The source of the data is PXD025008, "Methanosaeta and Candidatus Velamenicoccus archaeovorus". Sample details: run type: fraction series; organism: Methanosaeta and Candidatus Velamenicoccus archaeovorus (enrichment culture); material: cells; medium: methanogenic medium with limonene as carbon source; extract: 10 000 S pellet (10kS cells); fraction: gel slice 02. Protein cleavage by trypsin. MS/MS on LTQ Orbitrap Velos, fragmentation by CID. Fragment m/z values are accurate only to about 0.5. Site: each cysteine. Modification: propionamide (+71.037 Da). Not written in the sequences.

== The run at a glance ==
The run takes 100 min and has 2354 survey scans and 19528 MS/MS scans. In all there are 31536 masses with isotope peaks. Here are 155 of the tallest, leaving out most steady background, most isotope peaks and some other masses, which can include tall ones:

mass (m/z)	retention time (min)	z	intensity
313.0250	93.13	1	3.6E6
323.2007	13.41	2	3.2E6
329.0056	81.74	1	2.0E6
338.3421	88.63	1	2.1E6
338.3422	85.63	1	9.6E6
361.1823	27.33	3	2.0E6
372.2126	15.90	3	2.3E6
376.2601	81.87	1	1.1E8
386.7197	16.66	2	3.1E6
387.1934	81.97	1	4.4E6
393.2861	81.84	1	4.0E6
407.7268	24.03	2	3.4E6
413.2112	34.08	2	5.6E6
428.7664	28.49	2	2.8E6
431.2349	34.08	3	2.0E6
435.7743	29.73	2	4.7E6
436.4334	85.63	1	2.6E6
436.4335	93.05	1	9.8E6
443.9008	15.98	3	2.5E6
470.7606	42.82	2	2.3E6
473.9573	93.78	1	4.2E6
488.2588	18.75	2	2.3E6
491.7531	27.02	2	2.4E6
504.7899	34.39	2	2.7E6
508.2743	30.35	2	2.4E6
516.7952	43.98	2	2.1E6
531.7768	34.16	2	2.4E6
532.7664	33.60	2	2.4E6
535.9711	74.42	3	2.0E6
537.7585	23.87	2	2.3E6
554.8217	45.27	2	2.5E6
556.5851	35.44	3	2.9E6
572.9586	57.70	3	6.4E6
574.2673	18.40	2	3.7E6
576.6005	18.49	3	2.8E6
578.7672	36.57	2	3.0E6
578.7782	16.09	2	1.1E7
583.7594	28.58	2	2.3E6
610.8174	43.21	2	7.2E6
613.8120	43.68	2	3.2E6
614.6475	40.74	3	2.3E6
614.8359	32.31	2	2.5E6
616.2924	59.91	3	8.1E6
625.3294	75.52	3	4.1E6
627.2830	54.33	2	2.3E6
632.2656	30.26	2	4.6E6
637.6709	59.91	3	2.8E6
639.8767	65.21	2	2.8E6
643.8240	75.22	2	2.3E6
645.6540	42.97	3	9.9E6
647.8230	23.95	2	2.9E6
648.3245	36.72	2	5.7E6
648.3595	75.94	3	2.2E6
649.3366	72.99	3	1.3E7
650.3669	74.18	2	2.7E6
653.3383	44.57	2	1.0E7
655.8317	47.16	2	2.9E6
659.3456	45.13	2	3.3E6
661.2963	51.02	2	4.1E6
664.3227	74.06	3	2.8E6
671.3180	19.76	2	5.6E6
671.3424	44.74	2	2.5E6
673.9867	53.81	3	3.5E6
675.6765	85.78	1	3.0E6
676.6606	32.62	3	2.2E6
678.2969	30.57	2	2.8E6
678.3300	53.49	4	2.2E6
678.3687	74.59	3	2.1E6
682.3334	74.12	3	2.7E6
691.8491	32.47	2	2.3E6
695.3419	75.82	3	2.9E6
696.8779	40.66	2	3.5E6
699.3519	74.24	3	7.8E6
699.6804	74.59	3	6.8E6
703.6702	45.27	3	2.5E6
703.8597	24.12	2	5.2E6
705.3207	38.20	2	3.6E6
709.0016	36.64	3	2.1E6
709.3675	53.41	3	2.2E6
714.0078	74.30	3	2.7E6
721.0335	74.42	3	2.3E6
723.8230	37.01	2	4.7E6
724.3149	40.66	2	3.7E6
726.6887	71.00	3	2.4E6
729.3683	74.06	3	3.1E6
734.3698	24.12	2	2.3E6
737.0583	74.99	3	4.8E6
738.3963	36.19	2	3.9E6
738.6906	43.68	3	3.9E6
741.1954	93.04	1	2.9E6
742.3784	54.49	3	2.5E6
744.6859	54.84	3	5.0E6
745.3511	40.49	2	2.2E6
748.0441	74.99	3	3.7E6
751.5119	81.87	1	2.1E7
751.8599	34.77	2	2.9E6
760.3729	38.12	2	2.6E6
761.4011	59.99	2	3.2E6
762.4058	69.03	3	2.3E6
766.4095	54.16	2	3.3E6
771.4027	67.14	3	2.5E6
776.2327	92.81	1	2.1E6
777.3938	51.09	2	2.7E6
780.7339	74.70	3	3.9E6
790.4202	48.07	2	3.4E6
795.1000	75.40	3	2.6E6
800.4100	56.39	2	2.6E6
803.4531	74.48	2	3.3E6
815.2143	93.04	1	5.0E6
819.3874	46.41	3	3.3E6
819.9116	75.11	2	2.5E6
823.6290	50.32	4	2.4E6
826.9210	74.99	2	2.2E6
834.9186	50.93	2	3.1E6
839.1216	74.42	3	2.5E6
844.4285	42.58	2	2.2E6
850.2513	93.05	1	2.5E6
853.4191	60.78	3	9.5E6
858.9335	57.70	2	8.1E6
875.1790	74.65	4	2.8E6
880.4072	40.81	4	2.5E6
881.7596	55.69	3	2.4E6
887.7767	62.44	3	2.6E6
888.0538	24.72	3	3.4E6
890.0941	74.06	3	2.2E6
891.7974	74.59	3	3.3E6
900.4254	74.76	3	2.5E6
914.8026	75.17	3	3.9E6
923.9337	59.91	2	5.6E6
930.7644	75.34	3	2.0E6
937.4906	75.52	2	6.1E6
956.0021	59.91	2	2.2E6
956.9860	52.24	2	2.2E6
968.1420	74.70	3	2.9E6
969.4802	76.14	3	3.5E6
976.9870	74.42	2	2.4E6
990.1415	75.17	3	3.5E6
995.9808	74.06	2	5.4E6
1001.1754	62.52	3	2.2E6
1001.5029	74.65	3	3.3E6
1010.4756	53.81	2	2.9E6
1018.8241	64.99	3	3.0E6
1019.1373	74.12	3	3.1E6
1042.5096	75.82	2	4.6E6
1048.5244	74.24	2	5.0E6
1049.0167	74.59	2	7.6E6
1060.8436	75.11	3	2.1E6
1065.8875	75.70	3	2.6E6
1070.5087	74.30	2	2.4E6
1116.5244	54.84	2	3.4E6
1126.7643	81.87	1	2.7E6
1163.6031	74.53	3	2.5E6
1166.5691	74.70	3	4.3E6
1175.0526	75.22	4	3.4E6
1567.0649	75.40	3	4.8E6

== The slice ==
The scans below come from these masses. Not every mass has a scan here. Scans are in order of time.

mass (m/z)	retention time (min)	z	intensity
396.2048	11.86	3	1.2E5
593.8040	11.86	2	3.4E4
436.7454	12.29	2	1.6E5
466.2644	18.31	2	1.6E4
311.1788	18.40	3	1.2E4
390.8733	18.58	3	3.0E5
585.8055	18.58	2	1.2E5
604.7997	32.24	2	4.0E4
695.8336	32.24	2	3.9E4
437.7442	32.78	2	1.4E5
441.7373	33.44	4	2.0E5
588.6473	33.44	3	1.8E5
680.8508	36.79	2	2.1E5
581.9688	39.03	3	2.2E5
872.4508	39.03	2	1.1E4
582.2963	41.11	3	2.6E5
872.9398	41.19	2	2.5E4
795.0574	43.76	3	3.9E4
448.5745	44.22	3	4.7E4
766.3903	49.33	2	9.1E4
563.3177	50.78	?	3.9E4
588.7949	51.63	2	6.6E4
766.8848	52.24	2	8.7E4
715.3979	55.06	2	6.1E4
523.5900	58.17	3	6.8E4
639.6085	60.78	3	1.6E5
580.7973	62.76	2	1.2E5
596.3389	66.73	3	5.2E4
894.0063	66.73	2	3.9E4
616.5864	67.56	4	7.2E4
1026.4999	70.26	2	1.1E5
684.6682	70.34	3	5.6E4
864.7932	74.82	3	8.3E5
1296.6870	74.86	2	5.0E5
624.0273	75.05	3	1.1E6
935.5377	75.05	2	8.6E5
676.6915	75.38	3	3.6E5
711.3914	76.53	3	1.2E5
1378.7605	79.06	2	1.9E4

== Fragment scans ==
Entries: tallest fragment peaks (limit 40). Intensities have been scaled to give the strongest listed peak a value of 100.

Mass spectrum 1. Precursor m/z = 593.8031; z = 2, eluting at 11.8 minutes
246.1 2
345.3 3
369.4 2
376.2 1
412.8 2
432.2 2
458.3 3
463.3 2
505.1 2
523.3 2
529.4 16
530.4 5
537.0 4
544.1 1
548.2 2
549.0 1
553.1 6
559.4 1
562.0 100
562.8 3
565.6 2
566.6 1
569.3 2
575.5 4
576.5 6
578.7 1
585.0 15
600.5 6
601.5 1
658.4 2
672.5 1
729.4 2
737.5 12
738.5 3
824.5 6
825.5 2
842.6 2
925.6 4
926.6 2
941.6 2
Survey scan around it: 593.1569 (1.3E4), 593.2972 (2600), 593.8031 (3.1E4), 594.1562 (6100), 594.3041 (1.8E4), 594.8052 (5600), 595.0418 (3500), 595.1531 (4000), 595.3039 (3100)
Sequences that fit:
#1 GGM[Oxidation]TSHAALVAR (99%)
Peak identities:
ion	m/z
y7++	369.4
y4	458.3
y5	529.4
y5 isotope	530.4
y10++	537.0
p-H2O++	585.0
y6	600.5
y6 isotope	601.5
b7	658.4
b8	729.4
y7	737.5
y7 isotope	738.5
b9	842.6
y9	925.6
y9 isotope	926.6
b10	941.6

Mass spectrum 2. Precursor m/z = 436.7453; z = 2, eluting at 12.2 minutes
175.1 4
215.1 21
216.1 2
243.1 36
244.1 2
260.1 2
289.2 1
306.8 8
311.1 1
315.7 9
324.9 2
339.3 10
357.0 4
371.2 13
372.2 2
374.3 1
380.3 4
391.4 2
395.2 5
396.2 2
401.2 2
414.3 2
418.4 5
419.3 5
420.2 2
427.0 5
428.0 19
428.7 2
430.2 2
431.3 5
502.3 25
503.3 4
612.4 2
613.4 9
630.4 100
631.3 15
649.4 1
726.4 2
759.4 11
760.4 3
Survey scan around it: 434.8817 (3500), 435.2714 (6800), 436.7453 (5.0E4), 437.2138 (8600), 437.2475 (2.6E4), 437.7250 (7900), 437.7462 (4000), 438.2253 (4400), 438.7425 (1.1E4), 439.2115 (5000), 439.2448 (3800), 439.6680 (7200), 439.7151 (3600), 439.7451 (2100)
Sequences that fit:
#1 IEQAGNIK (99%)
Peak identities:
ion	m/z
a2	215.1
b2	243.1
y2	260.1
y6++	315.7
b3	371.2
b3 isotope	372.2
y3	374.3
y7++	380.3
p-H2O++	428.0
y4	431.3
y5	502.3
y5 isotope	503.3
y6-H2O	612.4
b6 or y6-NH3	613.4
y6	630.4
y6 isotope	631.3
b7	726.4
y7	759.4
y7 isotope	760.4

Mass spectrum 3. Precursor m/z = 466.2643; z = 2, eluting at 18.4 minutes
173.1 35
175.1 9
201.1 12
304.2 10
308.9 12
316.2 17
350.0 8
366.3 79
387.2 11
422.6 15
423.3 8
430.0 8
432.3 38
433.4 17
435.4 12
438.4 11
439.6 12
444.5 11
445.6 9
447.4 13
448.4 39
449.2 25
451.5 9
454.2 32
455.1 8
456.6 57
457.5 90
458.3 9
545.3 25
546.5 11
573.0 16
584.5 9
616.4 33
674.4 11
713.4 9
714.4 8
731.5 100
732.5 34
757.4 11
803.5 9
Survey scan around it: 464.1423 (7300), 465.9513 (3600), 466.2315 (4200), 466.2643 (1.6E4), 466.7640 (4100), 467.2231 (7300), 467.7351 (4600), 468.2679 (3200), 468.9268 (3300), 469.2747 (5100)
Sequences that fit:
#1 SIDALKER (99%)
Peak identities:
ion	m/z
a2	173.1
y1	175.1
b2	201.1
y2	304.2
y5++	308.9
b3	316.2
y6++	366.3
b4	387.2
y3	432.3
p-H2O++	457.5
y4	545.3
y4 isotope	546.5
y5	616.4
y6-H2O	713.4
y6	731.5
y6 isotope	732.5
b7	757.4

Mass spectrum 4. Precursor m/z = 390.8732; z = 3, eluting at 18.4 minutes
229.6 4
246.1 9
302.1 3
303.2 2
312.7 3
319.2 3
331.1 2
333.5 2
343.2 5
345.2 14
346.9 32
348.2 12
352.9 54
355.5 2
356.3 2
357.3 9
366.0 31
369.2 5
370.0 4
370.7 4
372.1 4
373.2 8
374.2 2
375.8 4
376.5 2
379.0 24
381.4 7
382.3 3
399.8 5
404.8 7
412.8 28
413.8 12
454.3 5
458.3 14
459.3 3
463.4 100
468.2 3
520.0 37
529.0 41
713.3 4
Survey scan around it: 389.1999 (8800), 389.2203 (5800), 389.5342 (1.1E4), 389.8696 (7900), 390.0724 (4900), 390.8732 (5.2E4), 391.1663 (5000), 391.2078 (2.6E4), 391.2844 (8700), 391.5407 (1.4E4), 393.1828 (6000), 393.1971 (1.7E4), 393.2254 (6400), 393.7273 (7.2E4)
Relative to scan 1, this peptide measures about 15.99 Da lighter. The peaks in common include that scan's y4 and y7++. Moved by the same mass, divided by the ion's charge: that scan's b8 to 713.3, y10++ to 529.0.
Sequences that fit:
#1 GGMTSHAALVAR (99%)
Peak identities:
ion	m/z
y2 or b3	246.1
y3	345.2
b4	346.9
b8-H2O++	348.2
y10+++	352.9
b8++	357.3
y7++	369.2
y8++	412.8
y4	458.3
y4 isotope	459.3
y9++ or b10++	463.4
y10-H2O++	520.0
y10++	529.0
b8	713.3

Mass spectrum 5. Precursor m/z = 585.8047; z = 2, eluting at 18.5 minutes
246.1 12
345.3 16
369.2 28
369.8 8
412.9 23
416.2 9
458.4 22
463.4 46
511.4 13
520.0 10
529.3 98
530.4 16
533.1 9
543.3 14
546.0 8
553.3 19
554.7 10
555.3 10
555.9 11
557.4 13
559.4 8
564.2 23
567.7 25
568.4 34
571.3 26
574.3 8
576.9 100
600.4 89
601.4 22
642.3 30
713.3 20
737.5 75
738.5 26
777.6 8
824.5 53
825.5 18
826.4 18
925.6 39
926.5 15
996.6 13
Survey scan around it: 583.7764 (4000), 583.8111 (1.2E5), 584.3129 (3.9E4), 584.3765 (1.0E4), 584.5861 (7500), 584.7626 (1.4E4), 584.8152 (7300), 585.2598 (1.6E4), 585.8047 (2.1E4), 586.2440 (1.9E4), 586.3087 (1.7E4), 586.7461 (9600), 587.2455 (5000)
The same neutral mass as scan 4, at another charge and at about the same time. Shared peaks include that scan's b8, y3, y4, y7++ and y8++.
Sequences that fit:
#1 GGMTSHAALVAR (99%)
Peak identities:
ion	m/z
b3	246.1
y3	345.3
y7++	369.2
y8++	412.9
b5-H2O	416.2
y4	458.4
y9++ or b10++	463.4
y5-H2O	511.4
y10-H2O++	520.0
y5 or y10++	529.3
a6	543.3
b6-H2O	553.3
y11++	557.4
b6	571.3
p-H2O++	576.9
y6	600.4
y6 isotope	601.4
b7	642.3
b8	713.3
y7	737.5
y7 isotope	738.5
y8	824.5
y8 isotope	825.5
b9	826.4
y9	925.6
y9 isotope	926.5
b11	996.6

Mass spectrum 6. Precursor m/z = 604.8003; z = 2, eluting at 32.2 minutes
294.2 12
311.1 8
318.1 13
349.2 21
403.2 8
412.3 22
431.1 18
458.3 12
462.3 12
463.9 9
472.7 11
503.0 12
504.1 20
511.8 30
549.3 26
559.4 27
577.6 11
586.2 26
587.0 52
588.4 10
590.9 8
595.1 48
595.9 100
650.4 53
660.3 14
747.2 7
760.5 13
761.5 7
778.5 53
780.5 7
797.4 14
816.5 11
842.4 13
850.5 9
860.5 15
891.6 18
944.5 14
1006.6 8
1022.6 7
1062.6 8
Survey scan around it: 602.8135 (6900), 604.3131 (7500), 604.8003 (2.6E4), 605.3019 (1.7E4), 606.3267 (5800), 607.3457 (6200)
Sequences that fit:
#1 GEMLQTSLSSR (99%)
Peak identities:
ion	m/z
b3	318.1
y3	349.2
a4	403.2
b4	431.1
y4	462.3
y9++	511.8
y5	549.3
b5	559.4
p-H2O++	595.9
y6	650.4
b6	660.3
b7	747.2
y7-H2O	760.5
y7	778.5
b8-H2O	842.4
b8	860.5
y8	891.6
a10	1006.6
y9	1022.6

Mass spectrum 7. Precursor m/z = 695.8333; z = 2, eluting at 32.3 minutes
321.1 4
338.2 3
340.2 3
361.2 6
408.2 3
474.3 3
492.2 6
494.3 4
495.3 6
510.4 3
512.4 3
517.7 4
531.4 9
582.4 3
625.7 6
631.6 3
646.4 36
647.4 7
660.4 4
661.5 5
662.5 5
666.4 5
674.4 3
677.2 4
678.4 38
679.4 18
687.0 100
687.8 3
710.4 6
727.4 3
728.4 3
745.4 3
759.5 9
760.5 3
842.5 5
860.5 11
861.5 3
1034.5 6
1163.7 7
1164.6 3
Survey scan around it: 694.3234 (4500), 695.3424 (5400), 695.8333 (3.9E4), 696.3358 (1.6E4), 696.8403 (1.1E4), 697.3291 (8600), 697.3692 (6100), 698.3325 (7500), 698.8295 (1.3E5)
Sequences that fit:
#1 QVECTIN[Deamidated]GIGER (98%)
Peak identities:
ion	m/z
b3-NH3	340.2
y3	361.2
y4	474.3
y5 or b4	531.4
y10++	582.4
y6	646.4
y6 isotope	647.4
p-H2O++	687.0
b6-H2O	727.4
b6	745.4
y7	759.5
y7 isotope	760.5
y8	860.5
y8 isotope	861.5
y9	1034.5
y10	1163.7
y10 isotope	1164.6

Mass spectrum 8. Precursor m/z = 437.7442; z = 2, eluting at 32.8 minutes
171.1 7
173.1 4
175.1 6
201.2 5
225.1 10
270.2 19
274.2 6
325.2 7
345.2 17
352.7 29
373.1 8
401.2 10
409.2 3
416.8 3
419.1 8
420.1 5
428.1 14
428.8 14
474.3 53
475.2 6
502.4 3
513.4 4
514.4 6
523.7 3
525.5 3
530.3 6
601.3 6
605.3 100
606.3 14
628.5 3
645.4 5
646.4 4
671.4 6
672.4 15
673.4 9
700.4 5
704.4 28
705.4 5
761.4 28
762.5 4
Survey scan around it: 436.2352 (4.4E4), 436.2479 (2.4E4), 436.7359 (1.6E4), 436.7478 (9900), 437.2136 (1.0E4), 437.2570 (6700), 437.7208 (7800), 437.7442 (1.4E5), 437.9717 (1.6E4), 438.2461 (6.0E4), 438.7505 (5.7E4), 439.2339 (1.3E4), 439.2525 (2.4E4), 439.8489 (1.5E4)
Sequences that fit:
#1 LGVMEAVR (99%)
Peak identities:
ion	m/z
b2	171.1
y1	175.1
b3	270.2
y2	274.2
y3	345.2
y6++	352.7
b4	401.2
p-H2O++	428.8
y4	474.3
y4 isotope	475.2
b5	530.3
b6	601.3
y5	605.3
y5 isotope	606.3
a7	672.4
b7	700.4
y6	704.4
y6 isotope	705.4
y7	761.4
y7 isotope	762.5

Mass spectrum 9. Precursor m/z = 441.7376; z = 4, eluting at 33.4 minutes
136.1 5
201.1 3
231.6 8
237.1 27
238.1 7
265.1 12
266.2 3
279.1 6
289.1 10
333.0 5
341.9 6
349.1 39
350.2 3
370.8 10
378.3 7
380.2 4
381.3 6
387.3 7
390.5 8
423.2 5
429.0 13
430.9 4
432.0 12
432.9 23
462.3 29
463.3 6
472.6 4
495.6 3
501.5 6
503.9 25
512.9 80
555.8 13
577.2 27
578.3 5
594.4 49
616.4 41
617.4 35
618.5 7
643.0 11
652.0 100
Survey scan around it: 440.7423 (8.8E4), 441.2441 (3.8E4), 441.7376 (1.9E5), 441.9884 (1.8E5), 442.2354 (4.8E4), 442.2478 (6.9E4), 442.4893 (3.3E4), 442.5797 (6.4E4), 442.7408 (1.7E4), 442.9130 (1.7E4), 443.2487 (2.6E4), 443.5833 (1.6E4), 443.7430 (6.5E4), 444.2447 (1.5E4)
Sequences that fit:
#1 IRDITRPATYDISDK (99%)
Peak identities:
ion	m/z
imm(Y)	136.1
y4++	231.6
y5++	289.1
y3	349.1
y3 isotope	350.2
y6++	370.8
b6++	378.3
y4	462.3
y4 isotope	463.3
b9-H2O++	503.9
b9++	512.9
y5	577.2
y5 isotope	578.3
b10++	594.4
b11-H2O++	643.0
b11++	652.0

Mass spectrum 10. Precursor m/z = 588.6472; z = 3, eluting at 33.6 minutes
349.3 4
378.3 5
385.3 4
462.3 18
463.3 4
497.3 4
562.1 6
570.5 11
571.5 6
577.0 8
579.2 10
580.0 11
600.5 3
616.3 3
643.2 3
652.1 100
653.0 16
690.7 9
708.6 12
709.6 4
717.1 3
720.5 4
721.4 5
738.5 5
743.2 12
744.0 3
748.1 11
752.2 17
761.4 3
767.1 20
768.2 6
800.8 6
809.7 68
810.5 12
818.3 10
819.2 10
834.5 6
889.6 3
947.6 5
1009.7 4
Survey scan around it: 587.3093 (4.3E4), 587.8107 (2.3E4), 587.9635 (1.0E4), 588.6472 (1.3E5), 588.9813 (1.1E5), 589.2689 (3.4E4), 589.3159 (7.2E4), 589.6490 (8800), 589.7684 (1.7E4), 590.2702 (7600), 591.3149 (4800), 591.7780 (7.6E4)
The same neutral mass as scan 9, in a different charge state and at about the same time. The peaks in common include that scan's b6++, b11++, y3 and y4.
Sequences that fit:
#1 IRDITRPATYDISDK (99%)
Peak identities:
ion	m/z
y3	349.3
b6++	378.3
b3	385.3
y4	462.3
y4 isotope	463.3
b11++	652.1
y12++	690.7
b12++	708.6
b13-H2O++ or b13-NH3++	743.2
y13++	748.1
b13++	752.2
b14++	809.7
b7-H2O	834.5

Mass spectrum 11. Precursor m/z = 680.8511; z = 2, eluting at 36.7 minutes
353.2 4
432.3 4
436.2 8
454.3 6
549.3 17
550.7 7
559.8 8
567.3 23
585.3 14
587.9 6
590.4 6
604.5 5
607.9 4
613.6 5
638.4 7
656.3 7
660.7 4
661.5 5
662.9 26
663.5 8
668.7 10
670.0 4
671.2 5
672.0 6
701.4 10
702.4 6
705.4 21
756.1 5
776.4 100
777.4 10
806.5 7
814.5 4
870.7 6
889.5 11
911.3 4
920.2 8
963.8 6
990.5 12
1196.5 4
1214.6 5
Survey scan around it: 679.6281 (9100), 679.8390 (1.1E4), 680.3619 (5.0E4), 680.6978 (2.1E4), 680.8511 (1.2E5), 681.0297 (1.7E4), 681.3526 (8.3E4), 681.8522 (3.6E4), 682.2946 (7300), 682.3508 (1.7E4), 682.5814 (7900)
Sequences that fit:
#1 ELQTIADSADAVK (99%)
Peak identities:
ion	m/z
y4	432.3
y9-H2O++	436.2
b4-H2O	454.3
y11++	559.8
b5-H2O	567.3
b5	585.3
y6	590.4
b6-H2O	638.4
b6	656.3
p-H2O++	672.0
y7	705.4
y8	776.4
y8 isotope	777.4
y9	889.5
y10	990.5
b12-H2O	1196.5

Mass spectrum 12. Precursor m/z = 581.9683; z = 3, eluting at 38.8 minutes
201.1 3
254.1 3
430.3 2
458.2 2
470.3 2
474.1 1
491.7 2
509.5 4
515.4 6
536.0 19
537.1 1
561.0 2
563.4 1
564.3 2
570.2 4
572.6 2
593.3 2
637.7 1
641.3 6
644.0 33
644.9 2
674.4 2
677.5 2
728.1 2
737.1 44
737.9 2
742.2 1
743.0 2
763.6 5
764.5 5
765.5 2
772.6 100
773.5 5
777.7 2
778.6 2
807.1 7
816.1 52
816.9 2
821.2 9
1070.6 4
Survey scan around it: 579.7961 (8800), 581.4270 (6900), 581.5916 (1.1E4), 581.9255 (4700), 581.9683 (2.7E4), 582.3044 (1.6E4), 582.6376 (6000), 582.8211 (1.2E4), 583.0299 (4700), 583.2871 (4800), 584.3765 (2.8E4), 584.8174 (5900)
Sequences that fit:
#1 ISAWTDPGVINGEKEK (90%)
Peak identities:
ion	m/z
b2	201.1
b3-H2O	254.1
a4	430.3
b4	458.2
y10++	536.0
y11++	593.3
y12++	644.0
y13-H2O++	728.1
y13++	737.1
y14-H2O++	763.6
y14++	772.6
y15-H2O++	807.1
y15++	816.1
y10	1070.6

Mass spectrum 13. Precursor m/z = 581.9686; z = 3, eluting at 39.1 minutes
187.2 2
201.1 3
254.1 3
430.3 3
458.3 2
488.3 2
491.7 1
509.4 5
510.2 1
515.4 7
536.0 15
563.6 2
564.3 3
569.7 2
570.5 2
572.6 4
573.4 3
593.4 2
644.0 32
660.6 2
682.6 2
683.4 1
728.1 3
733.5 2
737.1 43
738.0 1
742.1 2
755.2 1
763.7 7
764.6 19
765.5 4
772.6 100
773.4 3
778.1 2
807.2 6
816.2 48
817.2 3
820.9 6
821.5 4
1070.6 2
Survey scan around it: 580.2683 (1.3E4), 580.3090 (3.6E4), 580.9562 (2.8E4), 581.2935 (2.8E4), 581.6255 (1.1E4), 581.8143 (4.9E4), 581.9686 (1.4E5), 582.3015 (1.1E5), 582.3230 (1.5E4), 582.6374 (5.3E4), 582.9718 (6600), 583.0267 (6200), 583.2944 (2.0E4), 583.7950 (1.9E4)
The same precursor as scan 12 and at about the same time. Shared peaks include scan 12's b4, y10, y10++, y11++, y12++, y13++, y14++ and y15++.
Sequences that fit:
#1 ISAWTDPGVINGEKEK (90%)
Peak identities:
ion	m/z
b2	201.1
b3-H2O	254.1
a4	430.3
b4	458.3
y10++	536.0
y11++	593.4
y12++	644.0
y13++	737.1
y14++	772.6
y15++	816.2
y10	1070.6

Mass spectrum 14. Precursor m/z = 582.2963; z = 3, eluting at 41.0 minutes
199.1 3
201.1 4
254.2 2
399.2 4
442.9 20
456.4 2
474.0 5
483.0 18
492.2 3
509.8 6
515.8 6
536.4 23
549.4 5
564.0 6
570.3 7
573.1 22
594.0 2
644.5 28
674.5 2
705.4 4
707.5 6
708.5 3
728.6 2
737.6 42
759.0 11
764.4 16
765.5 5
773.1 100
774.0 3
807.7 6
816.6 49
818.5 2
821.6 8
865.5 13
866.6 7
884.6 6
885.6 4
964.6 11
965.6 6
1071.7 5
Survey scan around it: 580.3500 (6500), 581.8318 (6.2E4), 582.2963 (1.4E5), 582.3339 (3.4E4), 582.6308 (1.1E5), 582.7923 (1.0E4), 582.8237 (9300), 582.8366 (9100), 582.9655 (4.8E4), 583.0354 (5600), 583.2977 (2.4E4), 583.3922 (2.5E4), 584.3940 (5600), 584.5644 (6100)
Against scan 13, the neutral mass is about 0.98 Da heavier. Recurring here: scan 13's b2, y10++, y12++, y13++, y14++ and y15++.
Sequences that fit:
#1 ISAWTDPGVIN[Deamidated]GEKEK (90%)
Peak identities:
ion	m/z
b2	201.1
b3-H2O	254.2
y14+++	515.8
y10++	536.4
y11++	594.0
y12++	644.5
y6	705.4
y13++	737.6
y14++	773.1
y15++	816.6
y7	818.5
y10	1071.7

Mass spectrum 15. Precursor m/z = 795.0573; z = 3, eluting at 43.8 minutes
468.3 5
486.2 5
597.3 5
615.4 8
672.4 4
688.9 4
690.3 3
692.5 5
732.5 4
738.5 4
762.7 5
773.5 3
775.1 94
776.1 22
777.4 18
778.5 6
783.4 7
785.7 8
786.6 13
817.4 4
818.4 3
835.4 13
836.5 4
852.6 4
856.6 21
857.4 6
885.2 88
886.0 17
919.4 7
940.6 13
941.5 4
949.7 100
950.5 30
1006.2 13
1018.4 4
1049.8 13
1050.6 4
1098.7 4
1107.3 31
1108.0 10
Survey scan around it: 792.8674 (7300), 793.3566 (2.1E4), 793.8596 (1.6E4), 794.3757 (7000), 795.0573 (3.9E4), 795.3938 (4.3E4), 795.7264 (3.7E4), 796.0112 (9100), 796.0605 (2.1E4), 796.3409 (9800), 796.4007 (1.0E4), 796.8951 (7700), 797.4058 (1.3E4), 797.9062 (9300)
Sequences that fit:
#1 AVDSLEGYPGGVGVM[Oxidation]GGEPTIHPK (90%)
Peak identities:
ion	m/z
b5	486.2
b6-H2O	597.3
b6	615.4
b7	672.4
y6	692.5
y16++	775.1
b8-H2O	817.4
b8	835.4
b8 isotope	836.5
y17++	856.6
y18++	885.2
y19-H2O++	940.6
y19++	949.7
y20++	1006.2
y21++	1049.8
y22++	1107.3

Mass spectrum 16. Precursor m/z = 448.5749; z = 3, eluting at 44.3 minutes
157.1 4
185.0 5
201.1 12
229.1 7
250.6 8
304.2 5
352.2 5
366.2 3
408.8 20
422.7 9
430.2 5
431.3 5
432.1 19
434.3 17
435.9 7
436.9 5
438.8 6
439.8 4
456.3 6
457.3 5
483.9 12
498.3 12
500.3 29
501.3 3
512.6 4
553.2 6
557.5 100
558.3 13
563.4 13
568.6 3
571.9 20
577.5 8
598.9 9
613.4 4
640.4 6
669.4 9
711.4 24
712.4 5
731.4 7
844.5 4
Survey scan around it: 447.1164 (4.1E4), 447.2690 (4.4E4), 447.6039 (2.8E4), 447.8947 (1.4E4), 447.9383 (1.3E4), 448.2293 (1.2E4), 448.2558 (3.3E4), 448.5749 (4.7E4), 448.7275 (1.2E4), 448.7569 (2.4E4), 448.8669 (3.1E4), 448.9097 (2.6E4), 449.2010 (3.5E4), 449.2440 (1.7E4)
Sequences that fit:
#1 FADHLFLPQQK (98%)
Peak identities:
ion	m/z
b2-H2O	201.1
y4++	250.6
b6++	366.2
b7++	422.7
y4	500.3
y4 isotope	501.3
y9++	563.4
y10++	598.9
y5	613.4
b6	731.4
b7	844.5

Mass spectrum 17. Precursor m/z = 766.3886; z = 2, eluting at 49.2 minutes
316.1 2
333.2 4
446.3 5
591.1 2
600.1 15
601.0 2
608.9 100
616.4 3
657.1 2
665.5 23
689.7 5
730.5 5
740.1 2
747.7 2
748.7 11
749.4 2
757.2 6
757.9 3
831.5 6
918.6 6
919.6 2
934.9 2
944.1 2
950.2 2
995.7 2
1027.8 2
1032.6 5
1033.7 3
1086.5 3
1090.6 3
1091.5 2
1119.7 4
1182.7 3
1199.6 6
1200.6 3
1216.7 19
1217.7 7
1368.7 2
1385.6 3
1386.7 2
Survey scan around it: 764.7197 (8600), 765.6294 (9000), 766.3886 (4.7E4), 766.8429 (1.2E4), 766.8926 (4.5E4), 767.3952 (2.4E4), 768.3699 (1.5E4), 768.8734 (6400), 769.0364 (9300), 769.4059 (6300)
Sequences that fit:
#1 SDLPSNSTNGLLWK (99%)
Peak identities:
ion	m/z
y2	333.2
y3	446.3
y11-H2O++	600.1
y11++	608.9
y5	616.4
y12++	665.5
y6	730.5
y7	831.5
y8	918.6
y8 isotope	919.6
y9	1032.6
y9 isotope	1033.7
b11	1086.5
y10	1119.7
b12-NH3	1182.7
y11	1216.7
y11 isotope	1217.7
b13-NH3	1368.7
b13	1385.6
b13 isotope	1386.7

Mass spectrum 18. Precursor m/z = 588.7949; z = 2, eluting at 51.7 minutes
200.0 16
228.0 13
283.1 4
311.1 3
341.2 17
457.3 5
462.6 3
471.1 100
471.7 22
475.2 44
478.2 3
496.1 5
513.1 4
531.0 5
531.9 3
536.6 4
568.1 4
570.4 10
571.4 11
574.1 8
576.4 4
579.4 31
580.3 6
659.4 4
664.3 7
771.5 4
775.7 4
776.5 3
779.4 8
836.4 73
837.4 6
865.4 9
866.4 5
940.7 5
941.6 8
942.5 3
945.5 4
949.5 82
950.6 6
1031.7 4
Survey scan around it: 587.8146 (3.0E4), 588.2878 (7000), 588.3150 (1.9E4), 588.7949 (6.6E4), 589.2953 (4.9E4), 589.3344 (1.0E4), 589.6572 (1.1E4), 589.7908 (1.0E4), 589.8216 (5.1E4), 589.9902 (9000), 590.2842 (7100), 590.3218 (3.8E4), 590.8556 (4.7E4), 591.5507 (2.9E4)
Sequences that fit:
#1 NIIGDWM[Oxidation]VGR (99%)
Peak identities:
ion	m/z
a2	200.0
b2	228.0
b3	341.2
y8++	475.2
y4	478.2
b5	513.1
p-H2O++	579.4
y5	664.3
y6	779.4
y7	836.4
y7 isotope	837.4
b8	945.5
y8	949.5
y8 isotope	950.6

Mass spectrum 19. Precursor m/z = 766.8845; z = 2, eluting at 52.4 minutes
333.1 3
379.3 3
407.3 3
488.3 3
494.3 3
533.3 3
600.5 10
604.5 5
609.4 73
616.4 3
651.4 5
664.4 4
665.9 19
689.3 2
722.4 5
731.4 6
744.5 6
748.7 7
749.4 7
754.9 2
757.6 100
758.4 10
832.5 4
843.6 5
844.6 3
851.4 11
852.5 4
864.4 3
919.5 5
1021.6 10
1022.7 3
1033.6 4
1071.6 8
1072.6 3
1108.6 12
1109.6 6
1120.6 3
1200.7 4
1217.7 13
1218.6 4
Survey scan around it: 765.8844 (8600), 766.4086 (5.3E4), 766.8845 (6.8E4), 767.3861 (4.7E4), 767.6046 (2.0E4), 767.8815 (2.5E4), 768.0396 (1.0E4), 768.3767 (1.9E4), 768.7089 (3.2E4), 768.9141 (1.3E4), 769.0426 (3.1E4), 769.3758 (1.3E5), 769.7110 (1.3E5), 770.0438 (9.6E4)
Against scan 17, this peptide measures about 0.99 Da heavier. The peaks in common include that scan's y2, y5, y11++ and y12++.
Sequences that fit:
#1 SDLPSNSTN[Deamidated]GLLWK (98%)
Peak identities:
ion	m/z
y2	333.1
y11-H2O++	600.5
y11++	609.4
y5	616.4
y12++	665.9
y6	731.4
p-H2O++	757.6
y7	832.5
y8	919.5
y9	1033.6
y10	1120.6
y11	1217.7
y11 isotope	1218.6

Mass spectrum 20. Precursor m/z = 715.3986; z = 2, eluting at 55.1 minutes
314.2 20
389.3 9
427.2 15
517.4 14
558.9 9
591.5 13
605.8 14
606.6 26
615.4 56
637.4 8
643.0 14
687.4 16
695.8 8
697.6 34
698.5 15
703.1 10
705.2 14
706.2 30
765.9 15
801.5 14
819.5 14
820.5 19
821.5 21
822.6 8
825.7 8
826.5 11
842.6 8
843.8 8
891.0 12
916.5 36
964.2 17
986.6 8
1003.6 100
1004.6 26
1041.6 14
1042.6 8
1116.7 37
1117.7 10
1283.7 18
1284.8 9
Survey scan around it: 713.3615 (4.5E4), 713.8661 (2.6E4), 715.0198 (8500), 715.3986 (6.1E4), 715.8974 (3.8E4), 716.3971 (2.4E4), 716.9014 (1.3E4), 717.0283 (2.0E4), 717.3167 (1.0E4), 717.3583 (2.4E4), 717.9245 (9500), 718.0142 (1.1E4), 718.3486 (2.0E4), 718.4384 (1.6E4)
Sequences that fit:
#1 SLLLSDNGLQELK (99%)
Peak identities:
ion	m/z
b3	314.2
y3	389.3
b4	427.2
y4	517.4
y10++	558.9
y11++	615.4
y6	687.4
p-H2O++	706.2
y7	801.5
y8	916.5
y9	1003.6
y9 isotope	1004.6
b10	1041.6
b10 isotope	1042.6
y10	1116.7
y10 isotope	1117.7
b12	1283.7
b12 isotope	1284.8

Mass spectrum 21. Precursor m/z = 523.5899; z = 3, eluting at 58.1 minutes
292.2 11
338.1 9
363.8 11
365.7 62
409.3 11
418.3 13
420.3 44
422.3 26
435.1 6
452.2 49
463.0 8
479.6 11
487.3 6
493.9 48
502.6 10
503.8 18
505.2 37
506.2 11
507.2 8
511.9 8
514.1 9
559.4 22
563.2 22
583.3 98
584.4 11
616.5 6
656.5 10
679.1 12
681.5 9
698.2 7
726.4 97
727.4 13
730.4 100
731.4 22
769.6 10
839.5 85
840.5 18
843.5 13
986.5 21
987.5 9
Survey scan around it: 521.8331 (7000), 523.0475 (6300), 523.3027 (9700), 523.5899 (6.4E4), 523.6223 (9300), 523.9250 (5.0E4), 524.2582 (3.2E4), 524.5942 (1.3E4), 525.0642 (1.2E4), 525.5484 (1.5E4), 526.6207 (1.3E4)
Sequences that fit:
#1 KGDYVYLFMNYR (99%)
Peak identities:
ion	m/z
y4++	292.2
y2	338.1
b6++	363.8
y5++	365.7
b7++	420.3
y6++	422.3
y3-NH3	435.1
y3	452.2
b8++	493.9
y7++	503.8
b9++	559.4
b5	563.2
y4	583.3
y4 isotope	584.4
b10++	616.5
b11++	698.2
b6	726.4
b6 isotope	727.4
y5	730.4
y5 isotope	731.4
b7	839.5
b7 isotope	840.5
y6	843.5
b8	986.5
b8 isotope	987.5

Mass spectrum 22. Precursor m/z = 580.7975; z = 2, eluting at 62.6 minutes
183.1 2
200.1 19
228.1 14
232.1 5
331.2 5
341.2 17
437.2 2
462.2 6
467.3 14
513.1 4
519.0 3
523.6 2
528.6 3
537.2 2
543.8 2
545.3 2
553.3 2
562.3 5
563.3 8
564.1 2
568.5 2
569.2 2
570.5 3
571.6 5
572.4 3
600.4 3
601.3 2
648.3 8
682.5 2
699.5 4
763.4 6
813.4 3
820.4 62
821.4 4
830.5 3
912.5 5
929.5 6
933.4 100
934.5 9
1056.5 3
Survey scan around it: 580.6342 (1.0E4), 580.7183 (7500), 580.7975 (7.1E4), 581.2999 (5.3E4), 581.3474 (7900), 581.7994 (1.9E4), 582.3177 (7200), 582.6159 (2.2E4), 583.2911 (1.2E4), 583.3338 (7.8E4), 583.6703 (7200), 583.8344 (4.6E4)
Compared with scan 18, this peptide measures about 15.99 Da lighter. Recurring here: that scan's b2, b3 and b5. Moved by the same mass: scan 18's b8 to 929.5, y4 to 462.2, y5 to 648.3, y6 to 763.4, y7 to 820.4.
Sequences that fit:
#1 NIIGDWMVGR (99%)
Peak identities:
ion	m/z
a2	200.1
b2	228.1
y2	232.1
y3	331.2
b3	341.2
y4	462.2
y8++	467.3
b5	513.1
y5	648.3
b6	699.5
y6	763.4
b7-NH3	813.4
y7	820.4
y7 isotope	821.4
b7	830.5
b8-NH3	912.5
b8	929.5
y8	933.4
y8 isotope	934.5

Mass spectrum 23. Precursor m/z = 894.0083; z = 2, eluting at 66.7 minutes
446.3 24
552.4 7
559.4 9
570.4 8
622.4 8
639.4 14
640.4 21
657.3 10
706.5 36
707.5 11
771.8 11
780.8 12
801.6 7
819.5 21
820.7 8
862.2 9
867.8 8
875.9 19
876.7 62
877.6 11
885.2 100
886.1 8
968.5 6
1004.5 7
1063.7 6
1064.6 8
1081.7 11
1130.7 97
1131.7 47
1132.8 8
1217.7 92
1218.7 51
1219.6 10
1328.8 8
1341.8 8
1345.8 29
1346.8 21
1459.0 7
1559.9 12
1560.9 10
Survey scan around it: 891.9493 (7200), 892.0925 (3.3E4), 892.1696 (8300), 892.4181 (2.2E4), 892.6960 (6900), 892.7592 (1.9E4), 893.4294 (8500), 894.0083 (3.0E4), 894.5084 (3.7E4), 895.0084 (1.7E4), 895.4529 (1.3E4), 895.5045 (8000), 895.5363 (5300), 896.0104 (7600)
Sequences that fit:
#1 QVTLQSPDVIFIGTIR (99%)
Peak identities:
ion	m/z
y4	446.3
b5-H2O	552.4
y5	559.4
b5	570.4
b6-H2O	639.4
b6-NH3	640.4
b6	657.3
y6	706.5
y6 isotope	707.5
y14++	780.8
y7-H2O	801.6
y7	819.5
y7 isotope	820.7
p-H2O++	885.2
b9	968.5
b10-H2O	1063.7
b10-NH3	1064.6
b10	1081.7
y10	1130.7
y10 isotope	1131.7
y11	1217.7
y11 isotope	1218.7
y12-NH3	1328.8
b12	1341.8
y12	1345.8
y12 isotope	1346.8
y13	1459.0
y14	1559.9
y14 isotope	1560.9

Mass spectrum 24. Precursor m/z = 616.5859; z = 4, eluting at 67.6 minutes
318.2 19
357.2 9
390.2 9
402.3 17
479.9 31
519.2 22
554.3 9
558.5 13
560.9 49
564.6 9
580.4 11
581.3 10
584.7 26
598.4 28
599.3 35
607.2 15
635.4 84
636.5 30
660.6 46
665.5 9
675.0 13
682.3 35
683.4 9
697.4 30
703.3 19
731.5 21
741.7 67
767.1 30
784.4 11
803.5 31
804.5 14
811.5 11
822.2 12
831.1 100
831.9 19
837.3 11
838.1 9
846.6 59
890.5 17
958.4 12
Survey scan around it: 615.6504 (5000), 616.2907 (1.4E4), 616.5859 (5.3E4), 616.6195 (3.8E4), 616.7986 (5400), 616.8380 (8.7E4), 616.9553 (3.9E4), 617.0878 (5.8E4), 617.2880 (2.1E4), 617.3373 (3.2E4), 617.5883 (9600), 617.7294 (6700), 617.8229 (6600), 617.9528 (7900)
Sequences that fit:
#1 AGLDQLADWHLQIAQPAPLHLR (99%)
Peak identities:
ion	m/z
y5++	318.2
b4	357.2
y7++	402.3
b10++	554.3
y10++	558.5
y14+++	560.9
b6-H2O	580.4
b6	598.4
y15+++	599.3
y5	635.4
y5 isotope	636.5
y17+++	660.6
b12++	675.0
y18+++	703.3
b13++	731.5
y19+++	741.7
b14++	767.1
b8	784.4
y7	803.5
y7 isotope	804.5
b15++	831.1

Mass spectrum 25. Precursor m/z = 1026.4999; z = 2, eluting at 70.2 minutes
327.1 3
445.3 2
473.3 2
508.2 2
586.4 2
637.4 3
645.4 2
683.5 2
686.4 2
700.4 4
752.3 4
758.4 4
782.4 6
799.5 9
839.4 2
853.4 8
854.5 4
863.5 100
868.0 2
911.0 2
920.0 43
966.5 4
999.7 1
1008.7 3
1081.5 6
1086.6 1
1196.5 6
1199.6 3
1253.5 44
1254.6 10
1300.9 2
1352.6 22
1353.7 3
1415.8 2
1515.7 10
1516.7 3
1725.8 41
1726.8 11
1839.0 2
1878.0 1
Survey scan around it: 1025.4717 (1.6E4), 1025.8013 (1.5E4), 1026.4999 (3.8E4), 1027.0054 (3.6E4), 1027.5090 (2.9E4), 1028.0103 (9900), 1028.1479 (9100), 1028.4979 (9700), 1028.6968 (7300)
Sequences that fit:
#1 NVLPLYVGDDITDEDAFR (99%)
Peak identities:
ion	m/z
b3	327.1
y4	508.2
y5	637.4
b6-NH3	683.5
b6	700.4
y6	752.3
y13++	758.4
b7-NH3	782.4
b7	799.5
b8-NH3	839.4
y7	853.4
y7 isotope	854.5
y15++	863.5
y16-H2O++	911.0
y16++	920.0
y8	966.5
y9	1081.5
b10	1086.6
y10	1196.5
b11	1199.6
y11	1253.5
y11 isotope	1254.6
y12	1352.6
y12 isotope	1353.7
b13	1415.8
y13	1515.7
y13 isotope	1516.7
y15	1725.8
y15 isotope	1726.8

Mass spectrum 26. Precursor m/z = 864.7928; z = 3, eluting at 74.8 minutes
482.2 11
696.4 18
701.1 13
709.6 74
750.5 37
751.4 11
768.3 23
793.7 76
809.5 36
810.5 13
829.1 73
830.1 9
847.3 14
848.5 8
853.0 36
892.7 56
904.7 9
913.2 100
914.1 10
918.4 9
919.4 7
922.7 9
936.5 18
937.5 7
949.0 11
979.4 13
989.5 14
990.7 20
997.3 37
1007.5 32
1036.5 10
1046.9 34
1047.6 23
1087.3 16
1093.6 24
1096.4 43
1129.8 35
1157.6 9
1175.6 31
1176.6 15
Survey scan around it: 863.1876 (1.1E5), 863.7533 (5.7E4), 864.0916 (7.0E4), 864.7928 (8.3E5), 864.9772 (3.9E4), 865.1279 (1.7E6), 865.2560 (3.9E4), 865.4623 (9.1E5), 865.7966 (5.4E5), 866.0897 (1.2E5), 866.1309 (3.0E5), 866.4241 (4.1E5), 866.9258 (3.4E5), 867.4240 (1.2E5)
Sequences that fit:
#1 ADNTPTPAPAAPAPNLGNIITIFSTK (99%)
Peak identities:
ion	m/z
y4	482.2
y6	696.4
y13++	709.6
b16++	750.5
b8	768.3
y15++	793.7
y7	809.5
y7 isotope	810.5
y16++	829.1
b19++	892.7
y18++	913.2
b10-H2O	918.4
y8	922.7
b10	936.5
b10 isotope	937.5
b20++ or y19++	949.0
b11-H2O	989.5
b21-H2O++	990.7
y20++	997.3
b11	1007.5
y9	1036.5
y21++	1047.6
y22-H2O++	1087.3
y10	1093.6
y22++	1096.4
b23++	1129.8
b13-H2O	1157.6
b13	1175.6
b13 isotope	1176.6

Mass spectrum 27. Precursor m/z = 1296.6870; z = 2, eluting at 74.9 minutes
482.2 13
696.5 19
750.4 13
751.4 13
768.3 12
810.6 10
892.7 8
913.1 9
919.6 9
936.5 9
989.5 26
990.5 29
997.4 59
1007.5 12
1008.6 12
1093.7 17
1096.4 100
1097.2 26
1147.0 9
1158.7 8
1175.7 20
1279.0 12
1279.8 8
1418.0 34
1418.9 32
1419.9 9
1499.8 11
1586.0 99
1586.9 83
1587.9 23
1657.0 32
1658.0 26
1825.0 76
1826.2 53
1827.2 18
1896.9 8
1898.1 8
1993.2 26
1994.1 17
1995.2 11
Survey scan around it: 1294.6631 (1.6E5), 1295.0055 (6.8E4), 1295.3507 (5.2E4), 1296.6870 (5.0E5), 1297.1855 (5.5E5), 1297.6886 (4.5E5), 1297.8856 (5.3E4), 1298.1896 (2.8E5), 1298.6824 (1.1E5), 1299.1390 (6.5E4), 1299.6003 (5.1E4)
Same neutral mass as scan 26, in a different charge state and at about the same time. Recurring here: scan 26's b11, b13, b19++, y6, y10, y18++, y20++ and y22++.
Sequences that fit:
#1 ADNTPTPAPAAPAPNLGNIITIFSTK (90%)
Peak identities:
ion	m/z
b5-NH3 or y4	482.2
y6	696.5
b8-H2O	750.4
b8	768.3
b19++	892.7
y18++	913.1
b10-NH3	919.6
b10	936.5
b11-H2O	989.5
b11-NH3	990.5
y20++	997.4
b11	1007.5
y10	1093.7
y22++	1096.4
y23++	1147.0
b13-NH3	1158.7
b13	1175.7
y13	1418.0
y13 isotope	1418.9
b16	1499.8
y15	1586.0
y15 isotope	1586.9
y16	1657.0
y16 isotope	1658.0
y18	1825.0
y18 isotope	1826.2
b20	1896.9
b20 isotope	1898.1
y20	1993.2
y20 isotope	1994.1

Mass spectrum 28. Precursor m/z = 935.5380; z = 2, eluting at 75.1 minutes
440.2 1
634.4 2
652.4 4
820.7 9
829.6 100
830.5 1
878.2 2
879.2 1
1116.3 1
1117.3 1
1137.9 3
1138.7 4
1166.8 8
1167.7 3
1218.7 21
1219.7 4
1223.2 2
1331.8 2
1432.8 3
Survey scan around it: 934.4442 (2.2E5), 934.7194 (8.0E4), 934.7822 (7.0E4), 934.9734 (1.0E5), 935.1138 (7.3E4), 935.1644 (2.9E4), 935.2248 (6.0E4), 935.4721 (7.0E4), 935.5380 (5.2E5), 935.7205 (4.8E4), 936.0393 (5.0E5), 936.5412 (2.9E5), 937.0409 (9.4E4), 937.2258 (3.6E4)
Sequences that fit:
#1 IVPQTLPDLEYLLLSR (90%)
Peak identities:
ion	m/z
b6-H2O	634.4
b6	652.4
y14-H2O++	820.7
y14++	829.6
y10	1218.7
y10 isotope	1219.7
y12	1432.8

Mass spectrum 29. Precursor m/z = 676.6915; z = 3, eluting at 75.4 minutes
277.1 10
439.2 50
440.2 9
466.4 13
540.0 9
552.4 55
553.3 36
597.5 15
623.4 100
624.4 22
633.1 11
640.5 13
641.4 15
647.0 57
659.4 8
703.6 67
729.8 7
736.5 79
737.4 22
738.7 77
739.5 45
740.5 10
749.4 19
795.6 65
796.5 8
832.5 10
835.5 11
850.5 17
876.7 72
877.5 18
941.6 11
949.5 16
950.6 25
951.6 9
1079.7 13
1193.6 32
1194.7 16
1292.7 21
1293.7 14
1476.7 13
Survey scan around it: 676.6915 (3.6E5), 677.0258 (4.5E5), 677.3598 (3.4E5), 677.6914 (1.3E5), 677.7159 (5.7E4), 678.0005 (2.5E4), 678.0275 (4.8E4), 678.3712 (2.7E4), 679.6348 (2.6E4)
Sequences that fit:
#1 LYFEPVTVEDVLAIYEK (99%)
Peak identities:
ion	m/z
b2	277.1
y3	439.2
y3 isotope	440.2
b8-H2O++	466.4
b9++	540.0
y4	552.4
b10++	597.5
y5	623.4
y5 isotope	624.4
y11++	640.5
b11++	647.0
b12++	703.6
y6	736.5
y6 isotope	737.4
y13++ or b13++	738.7
b6	749.4
b14++	795.6
b7-H2O	832.5
y7	835.5
b7	850.5
y15++	876.7
b16++	941.6
b8	949.5
y8	950.6
y8 isotope	951.6
y9	1079.7
b10	1193.6
b10 isotope	1194.7
b11	1292.7
b11 isotope	1293.7
b13	1476.7

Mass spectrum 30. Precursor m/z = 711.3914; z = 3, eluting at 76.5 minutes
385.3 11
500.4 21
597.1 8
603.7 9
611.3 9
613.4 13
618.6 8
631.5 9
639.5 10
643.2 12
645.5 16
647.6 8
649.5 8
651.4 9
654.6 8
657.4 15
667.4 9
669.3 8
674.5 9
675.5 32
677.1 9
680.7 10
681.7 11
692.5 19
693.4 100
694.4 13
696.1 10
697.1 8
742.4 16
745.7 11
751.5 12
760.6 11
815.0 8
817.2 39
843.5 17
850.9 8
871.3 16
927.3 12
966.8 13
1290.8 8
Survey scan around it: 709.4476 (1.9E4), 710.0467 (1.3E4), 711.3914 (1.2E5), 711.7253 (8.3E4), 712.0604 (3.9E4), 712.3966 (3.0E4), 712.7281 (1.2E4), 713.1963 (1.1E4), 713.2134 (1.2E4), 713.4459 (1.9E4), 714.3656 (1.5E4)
Sequences that fit:
#1 GSAAGSLVSYLLGITELDPLR (90%)
Peak identities:
ion	m/z
y3	385.3
y4	500.4
y5	613.4
b14++	645.5
b15++	696.1
y6	742.4
y13++	745.7
b16-H2O++	751.5
b16++	760.6
b17++	817.2
y7	843.5

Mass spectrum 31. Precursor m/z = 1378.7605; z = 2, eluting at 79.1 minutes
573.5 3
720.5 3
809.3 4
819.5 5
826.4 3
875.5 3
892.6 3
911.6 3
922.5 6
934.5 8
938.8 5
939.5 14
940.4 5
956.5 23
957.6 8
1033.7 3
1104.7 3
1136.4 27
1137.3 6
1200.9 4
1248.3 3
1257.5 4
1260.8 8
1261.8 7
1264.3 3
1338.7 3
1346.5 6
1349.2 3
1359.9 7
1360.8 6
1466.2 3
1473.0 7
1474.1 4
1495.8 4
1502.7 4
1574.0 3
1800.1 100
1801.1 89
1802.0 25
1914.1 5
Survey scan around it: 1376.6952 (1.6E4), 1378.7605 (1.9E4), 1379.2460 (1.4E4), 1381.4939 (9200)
Sequences that fit:
#1 LQNEPM[Oxidation]NIPETLVNLVDVFITLVK as its M+1 isotope (90%)
Peak identities:
ion	m/z
y5	573.5
y6	720.5
y7	819.5
b7-NH3	826.4
y8	934.5
b8-NH3	939.5
b8-NH3 isotope	940.4
b8	956.5
b8 isotope	957.6
y9	1033.7
y20++	1136.4
y21++	1200.9
y11	1260.8
y11 isotope	1261.8
y12	1359.9
y12 isotope	1360.8
y13	1473.0
y13 isotope	1474.1
b13	1495.8
y14	1574.0
y16	1800.1
y16 isotope	1801.1

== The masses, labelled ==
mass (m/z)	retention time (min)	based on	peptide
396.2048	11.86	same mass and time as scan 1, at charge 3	GGM[Oxidation]TSHAALVAR
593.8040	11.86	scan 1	GGM[Oxidation]TSHAALVAR
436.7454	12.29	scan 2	IEQAGNIK
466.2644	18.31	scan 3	SIDALKER
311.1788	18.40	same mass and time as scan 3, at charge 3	SIDALKER
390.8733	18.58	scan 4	GGMTSHAALVAR
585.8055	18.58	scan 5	GGMTSHAALVAR
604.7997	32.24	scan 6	GEMLQTSLSSR
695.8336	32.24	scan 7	QVECTIN[Deamidated]GIGER
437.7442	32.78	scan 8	LGVMEAVR
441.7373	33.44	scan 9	IRDITRPATYDISDK
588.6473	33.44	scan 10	IRDITRPATYDISDK
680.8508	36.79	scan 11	ELQTIADSADAVK
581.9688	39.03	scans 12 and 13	ISAWTDPGVINGEKEK
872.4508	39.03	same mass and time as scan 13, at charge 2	ISAWTDPGVINGEKEK
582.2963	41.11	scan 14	ISAWTDPGVIN[Deamidated]GEKEK
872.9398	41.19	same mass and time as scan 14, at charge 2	ISAWTDPGVIN[Deamidated]GEKEK
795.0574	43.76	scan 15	AVDSLEGYPGGVGVM[Oxidation]GGEPTIHPK
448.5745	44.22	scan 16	FADHLFLPQQK
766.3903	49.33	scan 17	SDLPSNSTNGLLWK
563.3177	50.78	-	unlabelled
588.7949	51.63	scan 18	NIIGDWM[Oxidation]VGR
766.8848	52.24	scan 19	SDLPSNSTN[Deamidated]GLLWK
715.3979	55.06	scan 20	SLLLSDNGLQELK
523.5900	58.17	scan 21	KGDYVYLFMNYR
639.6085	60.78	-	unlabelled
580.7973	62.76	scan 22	NIIGDWMVGR
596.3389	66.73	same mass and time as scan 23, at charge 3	QVTLQSPDVIFIGTIR
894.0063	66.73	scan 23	QVTLQSPDVIFIGTIR
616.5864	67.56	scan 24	AGLDQLADWHLQIAQPAPLHLR
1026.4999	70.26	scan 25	NVLPLYVGDDITDEDAFR
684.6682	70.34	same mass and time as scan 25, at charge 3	NVLPLYVGDDITDEDAFR
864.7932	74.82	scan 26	ADNTPTPAPAAPAPNLGNIITIFSTK
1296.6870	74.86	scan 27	ADNTPTPAPAAPAPNLGNIITIFSTK
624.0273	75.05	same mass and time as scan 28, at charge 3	IVPQTLPDLEYLLLSR
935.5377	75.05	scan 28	IVPQTLPDLEYLLLSR
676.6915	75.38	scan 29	LYFEPVTVEDVLAIYEK
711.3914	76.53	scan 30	GSAAGSLVSYLLGITELDPLR
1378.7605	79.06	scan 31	LQNEPM[Oxidation]NIPETLVNLVDVFITLVK as its M+1 isotope